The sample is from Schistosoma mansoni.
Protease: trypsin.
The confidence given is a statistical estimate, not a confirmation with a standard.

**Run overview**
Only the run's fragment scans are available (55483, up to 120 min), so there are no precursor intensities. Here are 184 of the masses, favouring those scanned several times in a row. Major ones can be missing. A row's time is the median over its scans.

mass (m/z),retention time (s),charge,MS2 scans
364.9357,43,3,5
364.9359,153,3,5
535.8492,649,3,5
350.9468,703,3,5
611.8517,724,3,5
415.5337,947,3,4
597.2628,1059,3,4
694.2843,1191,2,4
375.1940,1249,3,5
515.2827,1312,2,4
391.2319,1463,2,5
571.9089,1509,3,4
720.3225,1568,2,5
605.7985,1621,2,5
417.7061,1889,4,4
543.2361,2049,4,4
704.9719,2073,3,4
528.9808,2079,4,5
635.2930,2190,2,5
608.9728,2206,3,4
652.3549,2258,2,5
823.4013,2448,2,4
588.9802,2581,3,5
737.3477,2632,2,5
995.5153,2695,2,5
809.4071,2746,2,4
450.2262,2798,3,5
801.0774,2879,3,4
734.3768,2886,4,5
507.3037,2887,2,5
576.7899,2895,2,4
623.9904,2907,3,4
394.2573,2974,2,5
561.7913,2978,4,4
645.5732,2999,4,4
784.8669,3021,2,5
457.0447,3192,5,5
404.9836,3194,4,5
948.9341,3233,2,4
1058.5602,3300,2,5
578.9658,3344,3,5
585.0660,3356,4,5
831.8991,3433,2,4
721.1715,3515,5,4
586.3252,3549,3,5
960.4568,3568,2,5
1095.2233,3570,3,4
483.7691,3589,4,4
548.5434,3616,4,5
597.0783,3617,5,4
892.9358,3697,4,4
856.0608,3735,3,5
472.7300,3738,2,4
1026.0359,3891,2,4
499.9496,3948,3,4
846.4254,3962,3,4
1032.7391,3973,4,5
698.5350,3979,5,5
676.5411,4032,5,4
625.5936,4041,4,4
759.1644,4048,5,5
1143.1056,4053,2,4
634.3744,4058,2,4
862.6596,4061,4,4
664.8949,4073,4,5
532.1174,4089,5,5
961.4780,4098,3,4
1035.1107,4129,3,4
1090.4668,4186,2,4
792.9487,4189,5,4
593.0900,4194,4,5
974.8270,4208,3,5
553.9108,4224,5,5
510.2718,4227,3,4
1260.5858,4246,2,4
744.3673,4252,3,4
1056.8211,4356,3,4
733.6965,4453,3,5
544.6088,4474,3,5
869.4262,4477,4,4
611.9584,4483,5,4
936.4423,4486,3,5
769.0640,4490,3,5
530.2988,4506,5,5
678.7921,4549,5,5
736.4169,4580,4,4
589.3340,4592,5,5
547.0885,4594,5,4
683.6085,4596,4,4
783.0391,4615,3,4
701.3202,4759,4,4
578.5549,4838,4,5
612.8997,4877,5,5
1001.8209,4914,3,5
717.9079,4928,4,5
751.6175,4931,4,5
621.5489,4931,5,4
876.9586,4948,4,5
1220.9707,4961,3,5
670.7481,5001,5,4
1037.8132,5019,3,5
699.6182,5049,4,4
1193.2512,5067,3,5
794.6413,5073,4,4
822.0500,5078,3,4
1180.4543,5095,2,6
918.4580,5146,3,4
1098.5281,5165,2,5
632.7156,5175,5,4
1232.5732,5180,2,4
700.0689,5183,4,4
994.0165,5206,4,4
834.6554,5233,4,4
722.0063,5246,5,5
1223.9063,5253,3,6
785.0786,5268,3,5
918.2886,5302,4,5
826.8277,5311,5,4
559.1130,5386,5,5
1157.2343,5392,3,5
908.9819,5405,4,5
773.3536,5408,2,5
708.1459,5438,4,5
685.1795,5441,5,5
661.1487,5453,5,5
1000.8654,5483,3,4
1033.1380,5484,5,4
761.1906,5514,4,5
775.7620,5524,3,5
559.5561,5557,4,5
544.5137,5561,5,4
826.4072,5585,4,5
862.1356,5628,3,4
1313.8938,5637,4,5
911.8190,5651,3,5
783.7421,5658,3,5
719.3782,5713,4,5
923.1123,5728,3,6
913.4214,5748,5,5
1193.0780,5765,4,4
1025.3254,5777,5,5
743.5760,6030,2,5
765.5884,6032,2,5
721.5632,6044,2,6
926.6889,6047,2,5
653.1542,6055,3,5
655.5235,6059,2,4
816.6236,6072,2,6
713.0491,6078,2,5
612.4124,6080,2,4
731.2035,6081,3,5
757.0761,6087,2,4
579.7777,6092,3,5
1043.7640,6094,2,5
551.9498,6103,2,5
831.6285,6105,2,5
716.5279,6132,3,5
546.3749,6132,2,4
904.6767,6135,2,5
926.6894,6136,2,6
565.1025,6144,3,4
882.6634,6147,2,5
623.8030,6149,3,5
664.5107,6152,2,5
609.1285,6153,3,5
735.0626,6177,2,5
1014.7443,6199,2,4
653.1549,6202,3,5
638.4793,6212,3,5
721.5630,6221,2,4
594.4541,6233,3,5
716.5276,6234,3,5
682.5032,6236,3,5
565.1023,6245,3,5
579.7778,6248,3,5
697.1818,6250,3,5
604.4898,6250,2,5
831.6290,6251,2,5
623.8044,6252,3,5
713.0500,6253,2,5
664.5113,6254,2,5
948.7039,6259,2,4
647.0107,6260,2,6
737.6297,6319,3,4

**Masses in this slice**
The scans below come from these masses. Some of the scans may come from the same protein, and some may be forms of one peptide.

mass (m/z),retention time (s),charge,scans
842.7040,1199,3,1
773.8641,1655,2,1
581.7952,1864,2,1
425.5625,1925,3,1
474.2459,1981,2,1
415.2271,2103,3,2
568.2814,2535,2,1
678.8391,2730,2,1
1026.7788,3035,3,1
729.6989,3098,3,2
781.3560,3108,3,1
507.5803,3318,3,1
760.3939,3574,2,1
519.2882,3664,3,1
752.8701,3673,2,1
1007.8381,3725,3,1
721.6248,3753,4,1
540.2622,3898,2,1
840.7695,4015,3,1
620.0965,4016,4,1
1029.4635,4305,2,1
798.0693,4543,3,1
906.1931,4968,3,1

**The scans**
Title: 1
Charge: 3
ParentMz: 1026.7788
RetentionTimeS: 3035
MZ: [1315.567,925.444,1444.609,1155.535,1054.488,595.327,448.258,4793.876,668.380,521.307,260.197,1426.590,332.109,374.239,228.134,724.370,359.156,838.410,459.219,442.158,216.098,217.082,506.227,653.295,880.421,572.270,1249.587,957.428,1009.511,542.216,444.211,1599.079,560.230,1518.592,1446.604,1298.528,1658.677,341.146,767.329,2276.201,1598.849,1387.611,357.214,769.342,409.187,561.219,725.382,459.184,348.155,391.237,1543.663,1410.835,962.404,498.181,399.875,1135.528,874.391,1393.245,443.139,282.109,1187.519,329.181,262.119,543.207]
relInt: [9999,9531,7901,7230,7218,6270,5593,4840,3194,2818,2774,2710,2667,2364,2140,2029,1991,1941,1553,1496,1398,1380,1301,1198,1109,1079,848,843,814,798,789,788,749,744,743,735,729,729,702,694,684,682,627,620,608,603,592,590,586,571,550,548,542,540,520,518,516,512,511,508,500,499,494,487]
Best match: INTDQTNSTTQSEDVEC[+57.0215]TESNEFGMIK
Chance of being right: 99%
From: PKS_ER domain-containing protein (A0A5K4F542)
Fragment matches:
216.098	internal NT
217.082	internal TD
228.134	b2
260.197	y2
329.181	b3
332.109	internal SED
391.237	y3
444.211	b4
448.258	y4
459.184	internal NTDQ
572.270	b5
595.327	y5
724.370	y6
769.342	b7-H2O
838.410	y7
874.391	b8
925.444	y8
957.428	b9-H2O
1054.488	y9
1155.535	y10
1187.519	b11-NH3
1298.528	y11-NH3
1315.567	y11
1426.590	y12-H2O
1444.609	y12
1543.663	y13

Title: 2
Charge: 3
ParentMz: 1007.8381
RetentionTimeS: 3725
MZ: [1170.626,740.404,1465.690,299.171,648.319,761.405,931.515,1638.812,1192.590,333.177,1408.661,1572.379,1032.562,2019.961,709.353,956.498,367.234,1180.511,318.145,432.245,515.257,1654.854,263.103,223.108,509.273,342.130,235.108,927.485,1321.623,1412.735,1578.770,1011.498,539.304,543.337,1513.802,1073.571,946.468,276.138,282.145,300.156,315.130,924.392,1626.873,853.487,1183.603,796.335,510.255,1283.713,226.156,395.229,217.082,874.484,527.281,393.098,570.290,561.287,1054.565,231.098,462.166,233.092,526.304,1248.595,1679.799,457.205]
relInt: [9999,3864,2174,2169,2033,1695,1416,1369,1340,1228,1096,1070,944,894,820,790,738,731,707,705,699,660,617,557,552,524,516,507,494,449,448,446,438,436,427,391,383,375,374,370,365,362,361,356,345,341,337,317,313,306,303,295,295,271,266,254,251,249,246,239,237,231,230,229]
Best match: QGLIDQAM[+15.9949]KPPFTLGSEC[+57.0215]TGIISEVGEK
Chance of being right: 99%
From: PKS_ER domain-containing protein (A0A5K4F542)
Fragment matches:
282.145	b3-NH3
299.171	b3
315.130	internal DQA
333.177	y3
395.229	b4-NH3
432.245	y4
462.166	internal DQAM[+15.9949]
509.273	b5-H2O
510.255	b5-NH3
527.281	b5
561.287	y5
648.319	y6
709.353	b7-NH3
761.405	y7
874.484	y8
931.515	y9
1032.562	y10
1192.590	y11
1321.623	y12
1408.661	y13
1465.690	y14
1578.770	y15
1679.799	y16

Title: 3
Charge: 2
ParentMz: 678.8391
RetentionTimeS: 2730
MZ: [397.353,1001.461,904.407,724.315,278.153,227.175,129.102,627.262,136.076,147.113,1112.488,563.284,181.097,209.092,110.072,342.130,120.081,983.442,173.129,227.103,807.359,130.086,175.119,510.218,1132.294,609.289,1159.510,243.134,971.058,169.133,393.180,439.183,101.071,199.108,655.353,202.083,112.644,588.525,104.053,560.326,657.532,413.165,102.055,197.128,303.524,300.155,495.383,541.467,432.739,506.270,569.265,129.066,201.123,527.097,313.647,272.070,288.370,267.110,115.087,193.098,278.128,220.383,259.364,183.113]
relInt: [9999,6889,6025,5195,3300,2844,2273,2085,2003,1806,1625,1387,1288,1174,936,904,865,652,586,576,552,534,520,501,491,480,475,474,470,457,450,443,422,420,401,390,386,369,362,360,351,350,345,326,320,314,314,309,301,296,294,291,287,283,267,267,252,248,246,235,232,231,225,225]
Best match: LIEPPEDAVDMK
Chance of being right: 99%
From: NDK domain-containing protein (G4V6P7)
Fragment matches:
102.055	immonium E
104.053	immonium M
129.102	y1-H2O
130.086	y1-NH3
147.113	y1
227.175	b2
278.153	y2
342.130	internal PED
393.180	y3
413.165	internal PEDA
439.183	internal PPED
510.218	internal PPEDA
563.284	y5
609.289	internal PPEDAV
627.262	internal PEDAVD
807.359	y7
904.407	y8
983.442	y9-H2O
1001.461	y9
1112.488	y10-H2O

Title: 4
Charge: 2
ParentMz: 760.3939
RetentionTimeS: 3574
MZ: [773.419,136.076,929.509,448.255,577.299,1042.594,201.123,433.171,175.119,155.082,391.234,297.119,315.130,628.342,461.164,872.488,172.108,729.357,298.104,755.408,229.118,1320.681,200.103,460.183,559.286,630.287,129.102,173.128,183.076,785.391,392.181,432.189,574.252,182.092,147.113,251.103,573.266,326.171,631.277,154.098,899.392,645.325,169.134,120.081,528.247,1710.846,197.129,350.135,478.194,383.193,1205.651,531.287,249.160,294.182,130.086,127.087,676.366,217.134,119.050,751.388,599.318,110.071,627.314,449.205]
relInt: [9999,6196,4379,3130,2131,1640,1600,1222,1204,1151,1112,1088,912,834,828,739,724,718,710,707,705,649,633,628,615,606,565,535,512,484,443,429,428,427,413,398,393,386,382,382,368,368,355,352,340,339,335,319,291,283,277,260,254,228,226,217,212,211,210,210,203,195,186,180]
Best match: QADYLGVPVEGPFK
Chance of being right: 99%
From: Adenosylhomocysteinase (G4LX03)
Fragment matches:
120.081	immonium F
127.087	internal GP-CO
129.102	y1-H2O
130.086	y1-NH3
136.076	immonium Y
147.113	y1
155.082	internal GP
169.134	internal VP-CO
172.108	a2
182.092	b2-H2O
183.076	b2-NH3
197.129	internal VP
200.103	b2
201.123	internal VE-CO
229.118	internal VE
294.182	y2
297.119	b3-H2O
298.104	b3-NH3
315.130	b3
326.171	internal PVE
350.135	internal ADY
383.193	internal PVEG
391.234	y3
392.181	internal DYL
448.255	y4
449.205	internal DYLG
460.183	b4-H2O
461.164	b4-NH3
478.194	b4
559.286	y5-H2O
573.266	b5-H2O
574.252	b5-NH3
577.299	y5
627.314	internal PVEGPF
630.287	b6-H2O
631.277	b6-NH3
676.366	y6
729.357	b7-H2O
751.388	p-H2O²⁺
755.408	y7-H2O
773.419	y7
872.488	y8
929.509	y9
1042.594	y10
1205.651	y11
1320.681	y12

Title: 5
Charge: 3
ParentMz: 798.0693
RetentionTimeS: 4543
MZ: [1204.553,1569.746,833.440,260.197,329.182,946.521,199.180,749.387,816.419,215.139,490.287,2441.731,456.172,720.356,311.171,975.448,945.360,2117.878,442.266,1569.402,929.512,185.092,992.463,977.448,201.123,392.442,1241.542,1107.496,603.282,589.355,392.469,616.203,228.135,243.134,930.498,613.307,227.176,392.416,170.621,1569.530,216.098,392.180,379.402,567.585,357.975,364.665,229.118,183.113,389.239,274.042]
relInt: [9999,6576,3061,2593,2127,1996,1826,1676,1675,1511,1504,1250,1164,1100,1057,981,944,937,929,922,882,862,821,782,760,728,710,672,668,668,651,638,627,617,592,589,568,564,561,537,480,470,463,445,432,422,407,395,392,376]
Best match: LTNIYDILLEPDQDC[+57.0215]VTEIK
Chance of being right: 99%
From: PKS_ER domain-containing protein (A0A5K4F542)
Fragment matches:
183.113	internal VT-H2O
199.180	internal IL-CO
201.123	internal VT
215.139	b2
216.098	internal TN
227.176	internal IL
228.135	internal NI
229.118	internal DI
243.134	internal LE
260.197	y2
311.171	b3-H2O
329.182	b3
389.239	y3
392.180	internal IYD
442.266	b4
456.172	internal PDQD
490.287	y4
589.355	y5
616.203	internal PDQDC[+57.0215]
720.356	b6
749.387	y6
816.419	b7-NH3
833.440	b7
946.521	b8
975.448	y8-NH3
992.463	y8
1107.496	y9
1204.553	y10

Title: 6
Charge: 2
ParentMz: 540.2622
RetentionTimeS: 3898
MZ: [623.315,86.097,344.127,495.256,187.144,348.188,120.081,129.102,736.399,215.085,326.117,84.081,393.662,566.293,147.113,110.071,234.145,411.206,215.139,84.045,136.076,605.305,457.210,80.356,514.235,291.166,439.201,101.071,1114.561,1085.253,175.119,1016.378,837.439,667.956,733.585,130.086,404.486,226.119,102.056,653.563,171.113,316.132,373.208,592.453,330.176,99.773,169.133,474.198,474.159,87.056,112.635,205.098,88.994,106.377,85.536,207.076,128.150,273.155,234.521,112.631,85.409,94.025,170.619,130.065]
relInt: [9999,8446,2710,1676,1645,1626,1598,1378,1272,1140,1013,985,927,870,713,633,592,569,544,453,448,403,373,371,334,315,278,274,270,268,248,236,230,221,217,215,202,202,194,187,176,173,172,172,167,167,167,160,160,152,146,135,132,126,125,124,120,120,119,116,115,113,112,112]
Best match: C[+39.9949]VTLGAFGGSK
Chance of being right: 75%
Could also be: something else (25%)
From: PKS_ER domain-containing protein (A0A5K4F542), if the peptide is right
Fragment matches:
84.081	immonium K-NH3
86.097	immonium L/I
120.081	immonium F
129.102	y1-H2O
130.086	y1-NH3
147.113	y1
171.113	internal LG
187.144	internal TL-CO
205.098	internal FG
215.085	a2
215.139	internal TL
234.145	y2
273.155	y3-H2O
291.166	y3
316.132	a3
326.117	b3-H2O
330.176	y4-H2O
344.127	b3
348.188	y4
439.201	b4-H2O
457.210	b4
495.256	y5
514.235	b5
566.293	y6
605.305	y7-H2O
623.315	y7
736.399	y8
837.439	y9

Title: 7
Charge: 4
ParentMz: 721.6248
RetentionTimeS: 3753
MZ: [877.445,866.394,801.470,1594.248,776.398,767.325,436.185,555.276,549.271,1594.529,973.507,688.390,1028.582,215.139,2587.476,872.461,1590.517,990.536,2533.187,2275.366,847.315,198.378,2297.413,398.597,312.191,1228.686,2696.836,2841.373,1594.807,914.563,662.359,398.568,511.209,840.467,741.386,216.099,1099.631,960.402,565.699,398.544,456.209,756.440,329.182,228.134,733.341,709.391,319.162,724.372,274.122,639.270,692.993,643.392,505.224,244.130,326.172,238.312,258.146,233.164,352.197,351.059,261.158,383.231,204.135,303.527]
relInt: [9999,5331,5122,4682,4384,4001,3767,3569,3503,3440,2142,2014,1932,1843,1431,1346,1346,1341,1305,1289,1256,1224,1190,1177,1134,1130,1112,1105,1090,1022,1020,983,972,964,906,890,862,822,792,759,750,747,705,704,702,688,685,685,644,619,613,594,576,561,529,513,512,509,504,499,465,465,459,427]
Best match: GANHMQQVSTSEKPTIAIITNLLC[+57.0215]EK
Chance of being right: 90%
From: NDK domain-containing protein (G4V6P7)
Fragment matches:
258.146	y2-H2O
312.191	internal PTI
329.182	internal ITN
383.231	internal PTIA
436.185	y3
511.209	b5
549.271	y4
639.270	b6
662.359	y5
741.386	b21³⁺
767.325	b7
776.398	y6
866.394	b8
877.445	y7
973.507	y8-NH3
990.536	y8

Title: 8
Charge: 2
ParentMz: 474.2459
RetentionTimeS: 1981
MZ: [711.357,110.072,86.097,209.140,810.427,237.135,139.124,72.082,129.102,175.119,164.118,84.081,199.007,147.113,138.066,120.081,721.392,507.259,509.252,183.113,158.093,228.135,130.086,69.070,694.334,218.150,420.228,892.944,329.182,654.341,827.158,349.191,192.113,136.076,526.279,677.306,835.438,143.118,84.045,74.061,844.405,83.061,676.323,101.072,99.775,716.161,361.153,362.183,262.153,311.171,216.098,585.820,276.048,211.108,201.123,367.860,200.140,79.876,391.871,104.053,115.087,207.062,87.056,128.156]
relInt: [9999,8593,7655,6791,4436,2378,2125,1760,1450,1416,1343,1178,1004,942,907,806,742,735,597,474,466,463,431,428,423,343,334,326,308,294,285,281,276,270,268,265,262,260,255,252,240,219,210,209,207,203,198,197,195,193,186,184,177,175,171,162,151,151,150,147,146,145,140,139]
Best match: HVGQFGFR
Chance of being right: 99%
From: NDK domain-containing protein (G4V6P7)
Fragment matches:
72.082	immonium V
84.045	immonium Q-NH3
101.072	immonium Q
110.072	immonium H
120.081	immonium F
158.093	y1-NH3
175.119	y1
209.140	a2
237.135	b2
362.183	y3-NH3
509.252	y4-NH3
526.279	y4
654.341	y5
694.334	y6-NH3
711.357	y6
810.427	y7
Probably mixed in: INTLSAMAK (2+, m/z 474.76): y1 147.113, y2 218.150, b2 228.135, b3 329.182, y3 349.191, y4 420.228, y5 507.259, y7 721.392, y8 835.438

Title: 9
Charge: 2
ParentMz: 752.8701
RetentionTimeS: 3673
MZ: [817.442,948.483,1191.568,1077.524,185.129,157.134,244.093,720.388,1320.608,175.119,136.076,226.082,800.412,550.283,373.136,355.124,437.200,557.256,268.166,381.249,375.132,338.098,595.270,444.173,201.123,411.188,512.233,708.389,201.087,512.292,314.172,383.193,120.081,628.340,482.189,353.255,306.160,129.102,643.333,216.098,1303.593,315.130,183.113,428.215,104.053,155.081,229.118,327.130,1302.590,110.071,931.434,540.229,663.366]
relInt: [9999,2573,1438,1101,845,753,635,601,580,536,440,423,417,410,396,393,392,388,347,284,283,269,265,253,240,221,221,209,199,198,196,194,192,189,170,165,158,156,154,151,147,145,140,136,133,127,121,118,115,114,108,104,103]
Best match: LAENEMPGLIMMR
Chance of being right: 99%
From: Adenosylhomocysteinase (G4LX03)
Fragment matches:
104.053	immonium M
155.081	internal PG
157.134	a2
175.119	y1
185.129	b2
201.087	internal AE
216.098	internal EN-CO
226.082	internal EN-H2O
244.093	internal EN
268.166	internal PGL
306.160	y2
314.172	b3
315.130	internal AEN
355.124	internal ENE-H2O
373.136	internal ENE
375.132	internal NEM
381.249	internal PGLI
411.188	b4-NH3
428.215	b4
437.200	y3
444.173	internal AENE
512.292	internal PGLIM
540.229	b5-NH3
550.283	y4
557.256	b5
643.333	internal PGLIMM
663.366	y5
720.388	y6
800.412	y7-NH3
817.442	y7
948.483	y8
1077.524	y9
1191.568	y10
1302.590	y11-H2O
1303.593	y11-NH3
1320.608	y11

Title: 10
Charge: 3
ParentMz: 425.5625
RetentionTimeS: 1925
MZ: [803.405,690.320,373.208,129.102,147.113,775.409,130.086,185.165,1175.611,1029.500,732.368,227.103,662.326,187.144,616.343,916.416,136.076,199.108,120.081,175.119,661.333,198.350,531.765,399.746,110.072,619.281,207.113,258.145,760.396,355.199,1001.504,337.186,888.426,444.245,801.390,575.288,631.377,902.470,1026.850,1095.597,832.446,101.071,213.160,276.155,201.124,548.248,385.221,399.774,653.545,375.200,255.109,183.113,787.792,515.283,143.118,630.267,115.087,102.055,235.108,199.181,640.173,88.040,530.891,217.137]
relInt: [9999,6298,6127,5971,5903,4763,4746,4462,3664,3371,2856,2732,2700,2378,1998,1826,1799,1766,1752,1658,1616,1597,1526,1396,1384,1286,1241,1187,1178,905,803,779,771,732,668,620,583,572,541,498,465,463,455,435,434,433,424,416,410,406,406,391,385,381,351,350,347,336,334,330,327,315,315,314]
Best match: VLDRFEAAPEK
Chance of being right: 99%
From: NDK domain-containing protein (G4V6P7)
Fragment matches:
88.040	immonium D
102.055	immonium E
120.081	immonium F
129.102	y1-H2O
130.086	y1-NH3
147.113	y1
185.165	a2
213.160	b2
258.145	y5²⁺
276.155	y2
355.199	y3-H2O
373.208	y3
385.221	internal LDR
444.245	y4
515.283	y5
531.765	y9²⁺
548.248	internal DRFE
760.396	b6
902.470	b8
1175.611	y10

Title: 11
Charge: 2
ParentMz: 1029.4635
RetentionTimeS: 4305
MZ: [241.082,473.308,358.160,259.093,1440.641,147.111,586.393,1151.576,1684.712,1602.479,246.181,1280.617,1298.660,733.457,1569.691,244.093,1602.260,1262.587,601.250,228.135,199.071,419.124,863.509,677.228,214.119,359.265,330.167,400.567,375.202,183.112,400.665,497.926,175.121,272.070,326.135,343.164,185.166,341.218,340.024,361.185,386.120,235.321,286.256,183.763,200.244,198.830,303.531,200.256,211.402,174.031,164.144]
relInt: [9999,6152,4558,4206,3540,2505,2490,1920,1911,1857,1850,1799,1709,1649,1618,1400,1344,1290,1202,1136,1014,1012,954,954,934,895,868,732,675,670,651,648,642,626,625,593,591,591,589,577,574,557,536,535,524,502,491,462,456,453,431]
Best match: no confident match

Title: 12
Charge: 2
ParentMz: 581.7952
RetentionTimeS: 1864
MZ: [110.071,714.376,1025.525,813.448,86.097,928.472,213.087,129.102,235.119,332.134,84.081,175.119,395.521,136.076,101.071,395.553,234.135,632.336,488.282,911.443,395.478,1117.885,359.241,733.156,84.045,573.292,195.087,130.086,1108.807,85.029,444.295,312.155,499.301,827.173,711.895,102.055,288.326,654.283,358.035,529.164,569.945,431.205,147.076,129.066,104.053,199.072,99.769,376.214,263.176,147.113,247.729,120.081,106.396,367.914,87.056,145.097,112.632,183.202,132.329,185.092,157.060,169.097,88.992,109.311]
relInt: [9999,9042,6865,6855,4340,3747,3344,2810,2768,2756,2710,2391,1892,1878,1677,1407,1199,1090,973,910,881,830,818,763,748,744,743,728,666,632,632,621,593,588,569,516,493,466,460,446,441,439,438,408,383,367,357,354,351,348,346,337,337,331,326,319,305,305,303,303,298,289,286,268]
Best match: HPDVPEELAR
Chance of being right: 99%
From: NDK domain-containing protein (G4V6P7)
Fragment matches:
84.045	immonium E-H2O
86.097	immonium L/I
102.055	immonium E
110.071	immonium H
175.119	y1
185.092	internal PD-CO
213.087	internal PD
235.119	b2
312.155	internal PDV
332.134	b3-H2O
359.241	y3
431.205	b4-H2O
488.282	y4
714.376	y6
813.448	y7
911.443	y8-NH3
928.472	y8
1025.525	y9

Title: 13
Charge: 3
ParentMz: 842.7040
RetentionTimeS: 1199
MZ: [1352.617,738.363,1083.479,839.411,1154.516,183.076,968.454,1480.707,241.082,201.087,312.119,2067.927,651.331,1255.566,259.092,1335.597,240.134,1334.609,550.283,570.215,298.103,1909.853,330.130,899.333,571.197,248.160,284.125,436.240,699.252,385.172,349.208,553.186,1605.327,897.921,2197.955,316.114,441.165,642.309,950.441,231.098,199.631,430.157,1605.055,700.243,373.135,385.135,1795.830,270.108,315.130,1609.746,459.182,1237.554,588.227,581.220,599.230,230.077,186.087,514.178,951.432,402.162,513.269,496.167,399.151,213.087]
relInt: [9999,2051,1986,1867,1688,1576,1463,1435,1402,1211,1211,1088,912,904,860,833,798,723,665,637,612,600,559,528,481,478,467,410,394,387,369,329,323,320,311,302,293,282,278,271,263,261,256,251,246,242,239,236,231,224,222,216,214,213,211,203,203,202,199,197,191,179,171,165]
Best match: EAEEGTDNAEKPTADETSTNSTTK
Chance of being right: 99%
From: PKS_ER domain-containing protein (A0A5K4F542)
Fragment matches:
183.076	b2-H2O
186.087	internal NA
201.087	b2
213.087	internal ET-H2O
230.077	internal DN
231.098	internal ET
241.082	internal EE-H2O
248.160	y2
259.092	internal EE
298.103	internal EEG-H2O
312.119	b3-H2O
315.130	internal NAE
316.114	internal EEG
330.130	b3
349.208	y3
385.172	internal PTAD
402.162	internal TDNA
430.157	internal DNAE
436.240	y4
441.165	b4-H2O
550.283	y5
599.230	b6-H2O
651.331	y6
738.363	y7
839.411	y8
897.921	y17²⁺
899.333	b9-H2O
950.441	y9-H2O
951.432	y9-NH3
968.454	y9
1083.479	y10
1154.516	y11
1237.554	y12-H2O
1255.566	y12
1334.609	y13-H2O
1335.597	y13-NH3
1352.617	y13
1480.707	y14
1609.746	y15
1909.853	y18
2067.927	y20

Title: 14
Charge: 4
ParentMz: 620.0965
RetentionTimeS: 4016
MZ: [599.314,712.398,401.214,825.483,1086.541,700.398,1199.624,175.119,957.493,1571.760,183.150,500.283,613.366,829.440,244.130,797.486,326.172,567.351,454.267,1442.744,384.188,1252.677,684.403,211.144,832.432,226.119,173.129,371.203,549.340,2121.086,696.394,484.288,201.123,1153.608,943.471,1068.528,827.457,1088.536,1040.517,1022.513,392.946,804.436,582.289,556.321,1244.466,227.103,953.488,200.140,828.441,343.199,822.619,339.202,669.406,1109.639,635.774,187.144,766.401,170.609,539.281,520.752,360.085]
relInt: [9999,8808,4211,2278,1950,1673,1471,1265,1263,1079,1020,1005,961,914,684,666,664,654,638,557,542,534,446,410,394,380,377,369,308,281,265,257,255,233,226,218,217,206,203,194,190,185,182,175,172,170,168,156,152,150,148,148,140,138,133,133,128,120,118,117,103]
Best match: RVDLDIIPLDKLEQESLVPER
Chance of being right: 99%
From: NDK domain-containing protein (G4V6P7)
Fragment matches:
173.129	internal SL-CO
175.119	y1
183.150	internal IP-CO
201.123	internal SL
211.144	internal IP
227.103	internal PE
244.130	internal DK
326.172	internal PLD
371.203	b3
384.188	y3-NH3
401.214	y3
454.267	internal PLDK
484.288	b4
500.283	y4
567.351	internal PLDKL
582.289	b5-NH3
599.314	b5
613.366	y5
684.403	a6
696.394	internal PLDKLE
700.398	y6
712.398	b6
797.486	a7
825.483	b7
829.440	y7
957.493	y8
1068.528	y9-H2O
1086.541	y9
1199.624	y10
1442.744	y12

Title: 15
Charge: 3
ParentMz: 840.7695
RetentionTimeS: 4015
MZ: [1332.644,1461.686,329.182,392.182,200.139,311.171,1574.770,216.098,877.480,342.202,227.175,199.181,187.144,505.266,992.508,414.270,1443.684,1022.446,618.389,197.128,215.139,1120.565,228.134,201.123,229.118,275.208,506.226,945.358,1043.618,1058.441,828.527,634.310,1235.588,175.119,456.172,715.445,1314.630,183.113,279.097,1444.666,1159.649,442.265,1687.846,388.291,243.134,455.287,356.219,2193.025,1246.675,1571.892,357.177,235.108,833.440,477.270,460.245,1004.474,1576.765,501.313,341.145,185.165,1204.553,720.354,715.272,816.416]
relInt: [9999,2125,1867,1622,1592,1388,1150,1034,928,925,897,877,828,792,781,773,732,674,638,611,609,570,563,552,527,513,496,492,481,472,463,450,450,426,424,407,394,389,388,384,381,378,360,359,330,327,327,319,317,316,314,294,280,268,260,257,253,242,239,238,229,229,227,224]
Against scan 5, this peptide measures about 128.10 Da heavier. The peaks in common include scan 5's b2, b3, b4, b6 and b7. Shifted by that mass: that scan's y2 to 388.291 (y3 here), y6 to 877.480 (y7 here), y8 to 1120.565 (y9 here), y9 to 1235.588 (y10 here), y10 to 1332.644 (y11 here).
Best match: LTNIYDILLEPDQDC[+57.0215]VTEIKK
Chance of being right: 99%
From: PKS_ER domain-containing protein (A0A5K4F542)
Fragment matches:
183.113	internal VT-H2O
187.144	a2
197.128	b2-H2O
199.181	internal IL-CO
200.139	internal NI-CO
201.123	internal VT
215.139	b2
216.098	internal TN
227.175	internal IL
228.134	internal NI
229.118	internal DI
243.134	internal LE
275.208	y2
279.097	internal YD
311.171	b3-H2O
329.182	b3
341.145	internal PDQ
342.202	internal DIL
356.219	internal LLE
388.291	y3
392.182	internal IYD
414.270	a4
442.265	b4
455.287	internal DILL
456.172	internal PDQD
505.266	internal IYDI
506.226	internal NIYD
715.272	internal PDQDC[+57.0215]V
720.354	b6
816.416	b7-NH3
833.440	b7
877.480	y7
992.508	y8
1120.565	y9
1235.588	y10
1314.630	y11-H2O
1332.644	y11
1443.684	y12-H2O
1444.666	y12-NH3
1461.686	y12
1574.770	y13
1687.846	y14

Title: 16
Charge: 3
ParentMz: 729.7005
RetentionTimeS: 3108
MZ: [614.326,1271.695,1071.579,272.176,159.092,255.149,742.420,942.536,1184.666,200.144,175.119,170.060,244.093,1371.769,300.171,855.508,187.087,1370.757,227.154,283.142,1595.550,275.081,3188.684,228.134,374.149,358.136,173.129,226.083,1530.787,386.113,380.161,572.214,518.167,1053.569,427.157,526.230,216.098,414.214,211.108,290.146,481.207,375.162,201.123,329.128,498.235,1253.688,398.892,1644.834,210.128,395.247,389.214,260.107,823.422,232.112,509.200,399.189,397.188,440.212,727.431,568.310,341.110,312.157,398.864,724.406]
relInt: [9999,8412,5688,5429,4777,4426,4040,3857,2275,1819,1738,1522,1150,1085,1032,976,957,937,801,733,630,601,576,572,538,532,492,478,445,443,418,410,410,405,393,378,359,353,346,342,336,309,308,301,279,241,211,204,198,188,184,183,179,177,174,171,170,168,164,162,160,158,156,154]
Best match: WLNENC[+57.0215]VSIESIKPQVDR
Chance of being right: 99%
From: Adenosylhomocysteinase (G4LX03)
Fragment matches:
159.092	immonium W
173.129	internal SI-CO
175.119	y1
201.123	internal SI
216.098	internal NE-CO
226.083	internal NE-H2O
228.134	internal LN
232.112	internal C[+57.0215]V-CO
244.093	internal NE
260.107	internal C[+57.0215]V
272.176	a2
275.081	internal NC[+57.0215]
290.146	y2
300.171	b2
358.136	internal NEN
374.149	internal NC[+57.0215]V
389.214	y3
397.188	b3-NH3
414.214	b3
440.212	internal PQVD
518.167	internal NENC[+57.0215]
526.230	b4-NH3
614.326	y5
724.406	y6-H2O
742.420	y6
855.508	y7
942.536	y8
1053.569	y9-H2O
1071.579	y9
1184.666	y10
1253.688	y11-H2O
1271.695	y11
1370.757	y12
1371.769	y12 iso1
1530.787	y13
1644.834	y14

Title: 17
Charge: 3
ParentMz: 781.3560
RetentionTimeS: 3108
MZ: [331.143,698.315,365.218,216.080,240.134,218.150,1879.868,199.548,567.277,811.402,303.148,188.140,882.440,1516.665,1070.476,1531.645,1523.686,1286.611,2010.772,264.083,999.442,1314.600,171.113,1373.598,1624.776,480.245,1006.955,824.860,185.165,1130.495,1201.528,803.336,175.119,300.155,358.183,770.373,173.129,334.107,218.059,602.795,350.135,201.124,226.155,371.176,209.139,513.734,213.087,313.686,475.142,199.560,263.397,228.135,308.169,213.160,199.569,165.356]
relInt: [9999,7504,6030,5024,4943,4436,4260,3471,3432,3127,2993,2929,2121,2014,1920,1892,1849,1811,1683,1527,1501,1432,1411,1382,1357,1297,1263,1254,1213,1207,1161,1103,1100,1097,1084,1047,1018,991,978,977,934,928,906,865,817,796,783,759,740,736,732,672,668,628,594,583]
Best match: LGC[+57.0215]MGSGRPVTDNDALMSDFAK
Chance of being right: 90%
From: NDK domain-containing protein (G4V6P7)
Fragment matches:
171.113	b2
201.124	y2-NH3
218.059	internal GC[+57.0215]
218.150	y2
300.155	internal DAL
303.148	a3
331.143	b3
334.107	internal MSD
350.135	internal SDF
358.183	internal GSGR
365.218	y3
480.245	y4
567.277	y5
698.315	y6
811.402	y7
882.440	y8

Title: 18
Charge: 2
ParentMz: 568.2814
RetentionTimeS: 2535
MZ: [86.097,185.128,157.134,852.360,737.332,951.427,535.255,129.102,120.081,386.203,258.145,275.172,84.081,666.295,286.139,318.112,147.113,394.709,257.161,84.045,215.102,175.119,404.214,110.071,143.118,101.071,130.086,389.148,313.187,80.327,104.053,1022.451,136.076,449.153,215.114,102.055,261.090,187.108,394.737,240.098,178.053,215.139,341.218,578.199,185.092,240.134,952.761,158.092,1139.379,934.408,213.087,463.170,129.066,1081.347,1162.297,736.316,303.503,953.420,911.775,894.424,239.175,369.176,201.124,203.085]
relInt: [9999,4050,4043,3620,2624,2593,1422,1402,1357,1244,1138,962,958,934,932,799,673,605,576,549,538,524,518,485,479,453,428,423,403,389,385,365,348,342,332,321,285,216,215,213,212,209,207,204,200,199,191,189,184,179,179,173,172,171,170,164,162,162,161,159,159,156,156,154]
Best match: LAVDAMMEQK
Chance of being right: 90%
From: NDK domain-containing protein (G4V6P7)
Fragment matches:
84.045	immonium E-H2O
84.081	immonium K-NH3
86.097	immonium L/I
101.071	immonium Q
102.055	immonium E
104.053	immonium M
129.102	y1-H2O
130.086	y1-NH3
147.113	y1
157.134	a2
185.128	b2
187.108	internal VD-CO
203.085	internal AM
215.102	internal VD
257.161	y2-H2O
258.145	y2-NH3
261.090	internal ME
275.172	y2
286.139	internal AVD
318.112	internal DAM
386.203	y3-H2O
389.148	internal MEQ
404.214	y3
449.153	internal DAMM
463.170	internal AMME
535.255	y4
666.295	y5
737.332	y6
852.360	y7
934.408	y8-NH3
951.427	y8

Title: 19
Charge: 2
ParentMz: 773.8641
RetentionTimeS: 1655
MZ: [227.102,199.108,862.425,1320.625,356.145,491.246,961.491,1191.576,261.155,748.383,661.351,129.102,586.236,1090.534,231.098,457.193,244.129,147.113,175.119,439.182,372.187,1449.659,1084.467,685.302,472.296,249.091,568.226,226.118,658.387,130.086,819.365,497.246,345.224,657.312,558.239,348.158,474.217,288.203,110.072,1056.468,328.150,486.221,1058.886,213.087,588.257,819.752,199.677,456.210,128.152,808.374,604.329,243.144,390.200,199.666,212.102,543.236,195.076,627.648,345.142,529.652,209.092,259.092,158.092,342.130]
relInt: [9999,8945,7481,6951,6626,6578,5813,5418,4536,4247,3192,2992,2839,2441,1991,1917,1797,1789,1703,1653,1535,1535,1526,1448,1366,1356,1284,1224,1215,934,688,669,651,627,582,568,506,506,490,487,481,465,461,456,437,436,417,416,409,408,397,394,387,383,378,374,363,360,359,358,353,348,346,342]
Best match: PEETEVNSGITENK
Chance of being right: 99%
From: PKS_ER domain-containing protein (A0A5K4F542)
Fragment matches:
129.102	y1-H2O
130.086	y1-NH3
147.113	y1
199.108	a2
209.092	b2-H2O
213.087	internal ET-H2O
227.102	b2
231.098	internal ET
243.144	y2-H2O
244.129	y2-NH3
259.092	internal EE
261.155	y2
328.150	a3
345.142	internal TEN
356.145	b3
372.187	y3-H2O
390.200	y3
439.182	b4-H2O
457.193	b4
474.217	y4-NH3
491.246	y4
558.239	a5
568.226	b5-H2O
586.236	b5
604.329	y5
657.312	a6
661.351	y6
685.302	b6
748.383	y7
862.425	y8
961.491	y9
1090.534	y10
1191.576	y11
1320.625	y12
1449.659	y13

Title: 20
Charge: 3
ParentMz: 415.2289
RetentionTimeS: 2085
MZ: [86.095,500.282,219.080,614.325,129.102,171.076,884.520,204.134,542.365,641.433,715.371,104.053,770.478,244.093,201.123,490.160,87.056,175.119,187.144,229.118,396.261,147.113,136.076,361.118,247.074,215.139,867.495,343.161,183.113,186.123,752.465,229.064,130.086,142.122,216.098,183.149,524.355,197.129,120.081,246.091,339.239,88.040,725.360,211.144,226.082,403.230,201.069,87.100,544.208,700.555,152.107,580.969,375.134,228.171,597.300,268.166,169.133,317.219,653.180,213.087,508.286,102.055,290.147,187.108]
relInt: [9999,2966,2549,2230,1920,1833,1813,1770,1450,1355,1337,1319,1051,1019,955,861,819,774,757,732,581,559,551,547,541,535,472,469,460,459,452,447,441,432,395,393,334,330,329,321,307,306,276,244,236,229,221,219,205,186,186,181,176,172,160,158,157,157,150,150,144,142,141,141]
Best match: IDMNEVKPIGK
Chance of being right: 99%
From: PKS_ER domain-containing protein (A0A5K4F542)
Fragment matches:
86.095	immonium L/I
87.056	immonium N
88.040	immonium D
102.055	immonium E
104.053	immonium M
129.102	y1-H2O
130.086	y1-NH3
147.113	y1
183.149	internal PI-CO
186.123	y2-H2O
187.108	y2-NH3
201.123	a2
204.134	y2
211.144	internal PI
216.098	internal NE-CO
219.080	internal DM-CO
226.082	internal NE-H2O
228.171	internal VK
229.118	b2
244.093	internal NE
246.091	internal MN
247.074	internal DM
268.166	internal PIG
317.219	y3
339.239	internal KPI
343.161	internal NEV
361.118	internal DMN
375.134	internal MNE
396.261	y4-H2O
490.160	internal DMNE
508.286	y9²⁺
542.365	y5
641.433	y6
752.465	y7-H2O
770.478	y7
867.495	y8-NH3
884.520	y8

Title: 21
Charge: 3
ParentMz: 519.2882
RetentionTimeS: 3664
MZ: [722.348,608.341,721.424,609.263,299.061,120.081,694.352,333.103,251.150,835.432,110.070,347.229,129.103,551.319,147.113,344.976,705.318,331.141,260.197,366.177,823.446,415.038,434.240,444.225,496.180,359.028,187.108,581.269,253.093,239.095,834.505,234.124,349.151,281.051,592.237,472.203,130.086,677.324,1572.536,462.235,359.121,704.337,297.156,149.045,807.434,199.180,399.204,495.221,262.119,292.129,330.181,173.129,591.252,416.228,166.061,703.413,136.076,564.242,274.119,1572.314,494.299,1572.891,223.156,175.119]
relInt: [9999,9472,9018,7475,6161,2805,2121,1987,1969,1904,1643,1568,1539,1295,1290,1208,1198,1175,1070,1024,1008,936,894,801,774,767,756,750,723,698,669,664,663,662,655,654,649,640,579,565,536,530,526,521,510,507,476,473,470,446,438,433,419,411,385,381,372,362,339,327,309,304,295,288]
Best match: LHDENLLLGGFSLK
Chance of being right: 99%
From: PKS_ER domain-containing protein (A0A5K4F542)
Fragment matches:
110.070	immonium H
120.081	immonium F
129.103	y1-H2O
130.086	y1-NH3
147.113	y1
223.156	a2
251.150	b2
253.093	internal HD
260.197	y2
262.119	internal GGF
274.119	internal GFS-H2O
292.129	internal GFS
347.229	y3
349.151	internal GGFS
359.121	internal DEN
366.177	b3
472.203	internal DENL
494.299	y4
495.221	b4
496.180	internal HDEN
551.319	y5
581.269	a5
591.252	b5-H2O
592.237	b5-NH3
608.341	y6
609.263	b5
694.352	a6
703.413	y7-H2O
704.337	b6-H2O
705.318	b6-NH3
721.424	y7
722.348	b6
807.434	a7
834.505	y8
835.432	b7

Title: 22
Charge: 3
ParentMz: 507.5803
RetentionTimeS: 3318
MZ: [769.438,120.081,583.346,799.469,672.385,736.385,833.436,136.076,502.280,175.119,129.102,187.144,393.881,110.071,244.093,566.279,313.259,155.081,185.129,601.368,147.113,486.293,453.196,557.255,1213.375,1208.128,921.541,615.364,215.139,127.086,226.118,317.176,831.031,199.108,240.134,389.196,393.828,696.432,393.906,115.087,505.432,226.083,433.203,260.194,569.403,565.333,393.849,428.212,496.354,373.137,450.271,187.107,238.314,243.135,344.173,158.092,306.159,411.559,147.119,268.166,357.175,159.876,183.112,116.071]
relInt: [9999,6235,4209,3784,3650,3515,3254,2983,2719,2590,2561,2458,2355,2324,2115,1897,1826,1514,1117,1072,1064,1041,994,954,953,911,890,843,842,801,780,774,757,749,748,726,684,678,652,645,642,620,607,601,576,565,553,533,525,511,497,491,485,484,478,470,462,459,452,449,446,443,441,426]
Compared with scan 9, the neutral mass is about 15.99 Da heavier. Recurring here: that scan's b2, b4, b5, y1 and y2. Shifted by that mass: that scan's y3 to 453.196, y4 to 566.279, y6 to 736.385, y7 to 833.436.
Best match: LAENEMPGLIM[+15.9949]MR
Chance of being right: 90%
Could also be: LAENEMPGLIMM[+15.9949]R (5%)
From: Adenosylhomocysteinase (G4LX03)
Fragment matches for the leading candidate:
158.092	y1-NH3
175.119	y1
185.129	b2
306.159	y2
389.196	y3-CH4SO
428.212	b4
453.196	y3
502.280	y4-CH4SO
557.255	b5
566.279	y4
615.364	y5-CH4SO
672.385	y6-CH4SO
736.385	y6
769.438	y7-CH4SO
833.436	y7
Probably mixed in: GSIEDVPQLPPLEK (3+, m/z 507.94): y1 147.113, y4 486.293, y5 583.346, y6 696.432, y8 921.541

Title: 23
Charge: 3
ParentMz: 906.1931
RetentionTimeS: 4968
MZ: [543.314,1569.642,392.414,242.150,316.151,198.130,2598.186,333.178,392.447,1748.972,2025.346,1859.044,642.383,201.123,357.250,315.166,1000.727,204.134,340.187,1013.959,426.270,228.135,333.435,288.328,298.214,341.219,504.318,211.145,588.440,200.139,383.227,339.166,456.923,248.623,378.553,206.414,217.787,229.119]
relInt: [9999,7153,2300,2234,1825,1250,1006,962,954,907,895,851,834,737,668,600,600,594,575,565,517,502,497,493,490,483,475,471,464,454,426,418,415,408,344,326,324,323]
Best match: ALLQVQLNELVDRDLIQLVPLEGK
Chance of being right: 90%
From: NDK domain-containing protein (G4V6P7)
Fragment matches:
204.134	y2
298.214	b3
315.166	y3-H2O
316.151	y3-NH3
333.178	y3
340.187	internal PLE
341.219	internal LQV
426.270	b4
543.314	y5
642.383	y6

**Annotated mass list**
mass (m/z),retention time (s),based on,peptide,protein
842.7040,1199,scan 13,EAEEGTDNAEKPTADETSTNSTTK,PKS_ER domain-containing protein (A0A5K4F542)
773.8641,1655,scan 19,PEETEVNSGITENK,PKS_ER domain-containing protein (A0A5K4F542)
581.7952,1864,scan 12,HPDVPEELAR,NDK domain-containing protein (G4V6P7)
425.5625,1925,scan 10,VLDRFEAAPEK,NDK domain-containing protein (G4V6P7)
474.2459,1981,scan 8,HVGQFGFR,NDK domain-containing protein (G4V6P7)
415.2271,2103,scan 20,IDMNEVKPIGK,PKS_ER domain-containing protein (A0A5K4F542)
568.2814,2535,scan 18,LAVDAMMEQK,NDK domain-containing protein (G4V6P7)
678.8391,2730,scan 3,LIEPPEDAVDMK,NDK domain-containing protein (G4V6P7)
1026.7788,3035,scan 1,INTDQTNSTTQSEDVEC[+57.0215]TESNEFGMIK,PKS_ER domain-containing protein (A0A5K4F542)
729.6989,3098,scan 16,WLNENC[+57.0215]VSIESIKPQVDR,Adenosylhomocysteinase (G4LX03)
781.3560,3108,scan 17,LGC[+57.0215]MGSGRPVTDNDALMSDFAK,NDK domain-containing protein (G4V6P7)
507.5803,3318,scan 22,LAENEMPGLIM[+15.9949]MR (site uncertain),Adenosylhomocysteinase (G4LX03)
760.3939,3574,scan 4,QADYLGVPVEGPFK,Adenosylhomocysteinase (G4LX03)
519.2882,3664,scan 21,LHDENLLLGGFSLK,PKS_ER domain-containing protein (A0A5K4F542)
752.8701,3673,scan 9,LAENEMPGLIMMR,Adenosylhomocysteinase (G4LX03)
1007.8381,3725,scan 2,QGLIDQAM[+15.9949]KPPFTLGSEC[+57.0215]TGIISEVGEK,PKS_ER domain-containing protein (A0A5K4F542)
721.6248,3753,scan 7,GANHMQQVSTSEKPTIAIITNLLC[+57.0215]EK,NDK domain-containing protein (G4V6P7)
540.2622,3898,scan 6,C[+39.9949]VTLGAFGGSK (uncertain),"PKS_ER domain-containing protein (A0A5K4F542), if the peptide is right"
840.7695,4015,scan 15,LTNIYDILLEPDQDC[+57.0215]VTEIKK,PKS_ER domain-containing protein (A0A5K4F542)
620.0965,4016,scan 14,RVDLDIIPLDKLEQESLVPER,NDK domain-containing protein (G4V6P7)
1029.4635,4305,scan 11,unassigned,-
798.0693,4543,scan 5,LTNIYDILLEPDQDC[+57.0215]VTEIK,PKS_ER domain-containing protein (A0A5K4F542)
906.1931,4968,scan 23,ALLQVQLNELVDRDLIQLVPLEGK,NDK domain-containing protein (G4V6P7)

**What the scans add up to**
- Scans 1, 2, 5, 13, 15, 19, 20 and 21: 8 peptides of PKS_ER domain-containing protein (A0A5K4F542). These scans cover residues 1650-1663, 1701-1711, 1736-1763, 1794-1820, 1950-1970, 2035-2048 and 2120-2143 of its 2143 residues. Scan 6 may belong here too.
- Scans 3, 7, 8, 10, 12, 14, 17, 18 and 23: 9 peptides of NDK domain-containing protein (G4V6P7). These scans cover residues 139-159, 199-230, 245-280, 403-414, 437-447, 494-503 and 514-535 of its 606 residues.
- Scans 4, 9, 16 and 22: 3 peptides of Adenosylhomocysteinase (G4LX03). These scans cover residues 23-35, 310-327 and 413-426 of its 432 residues.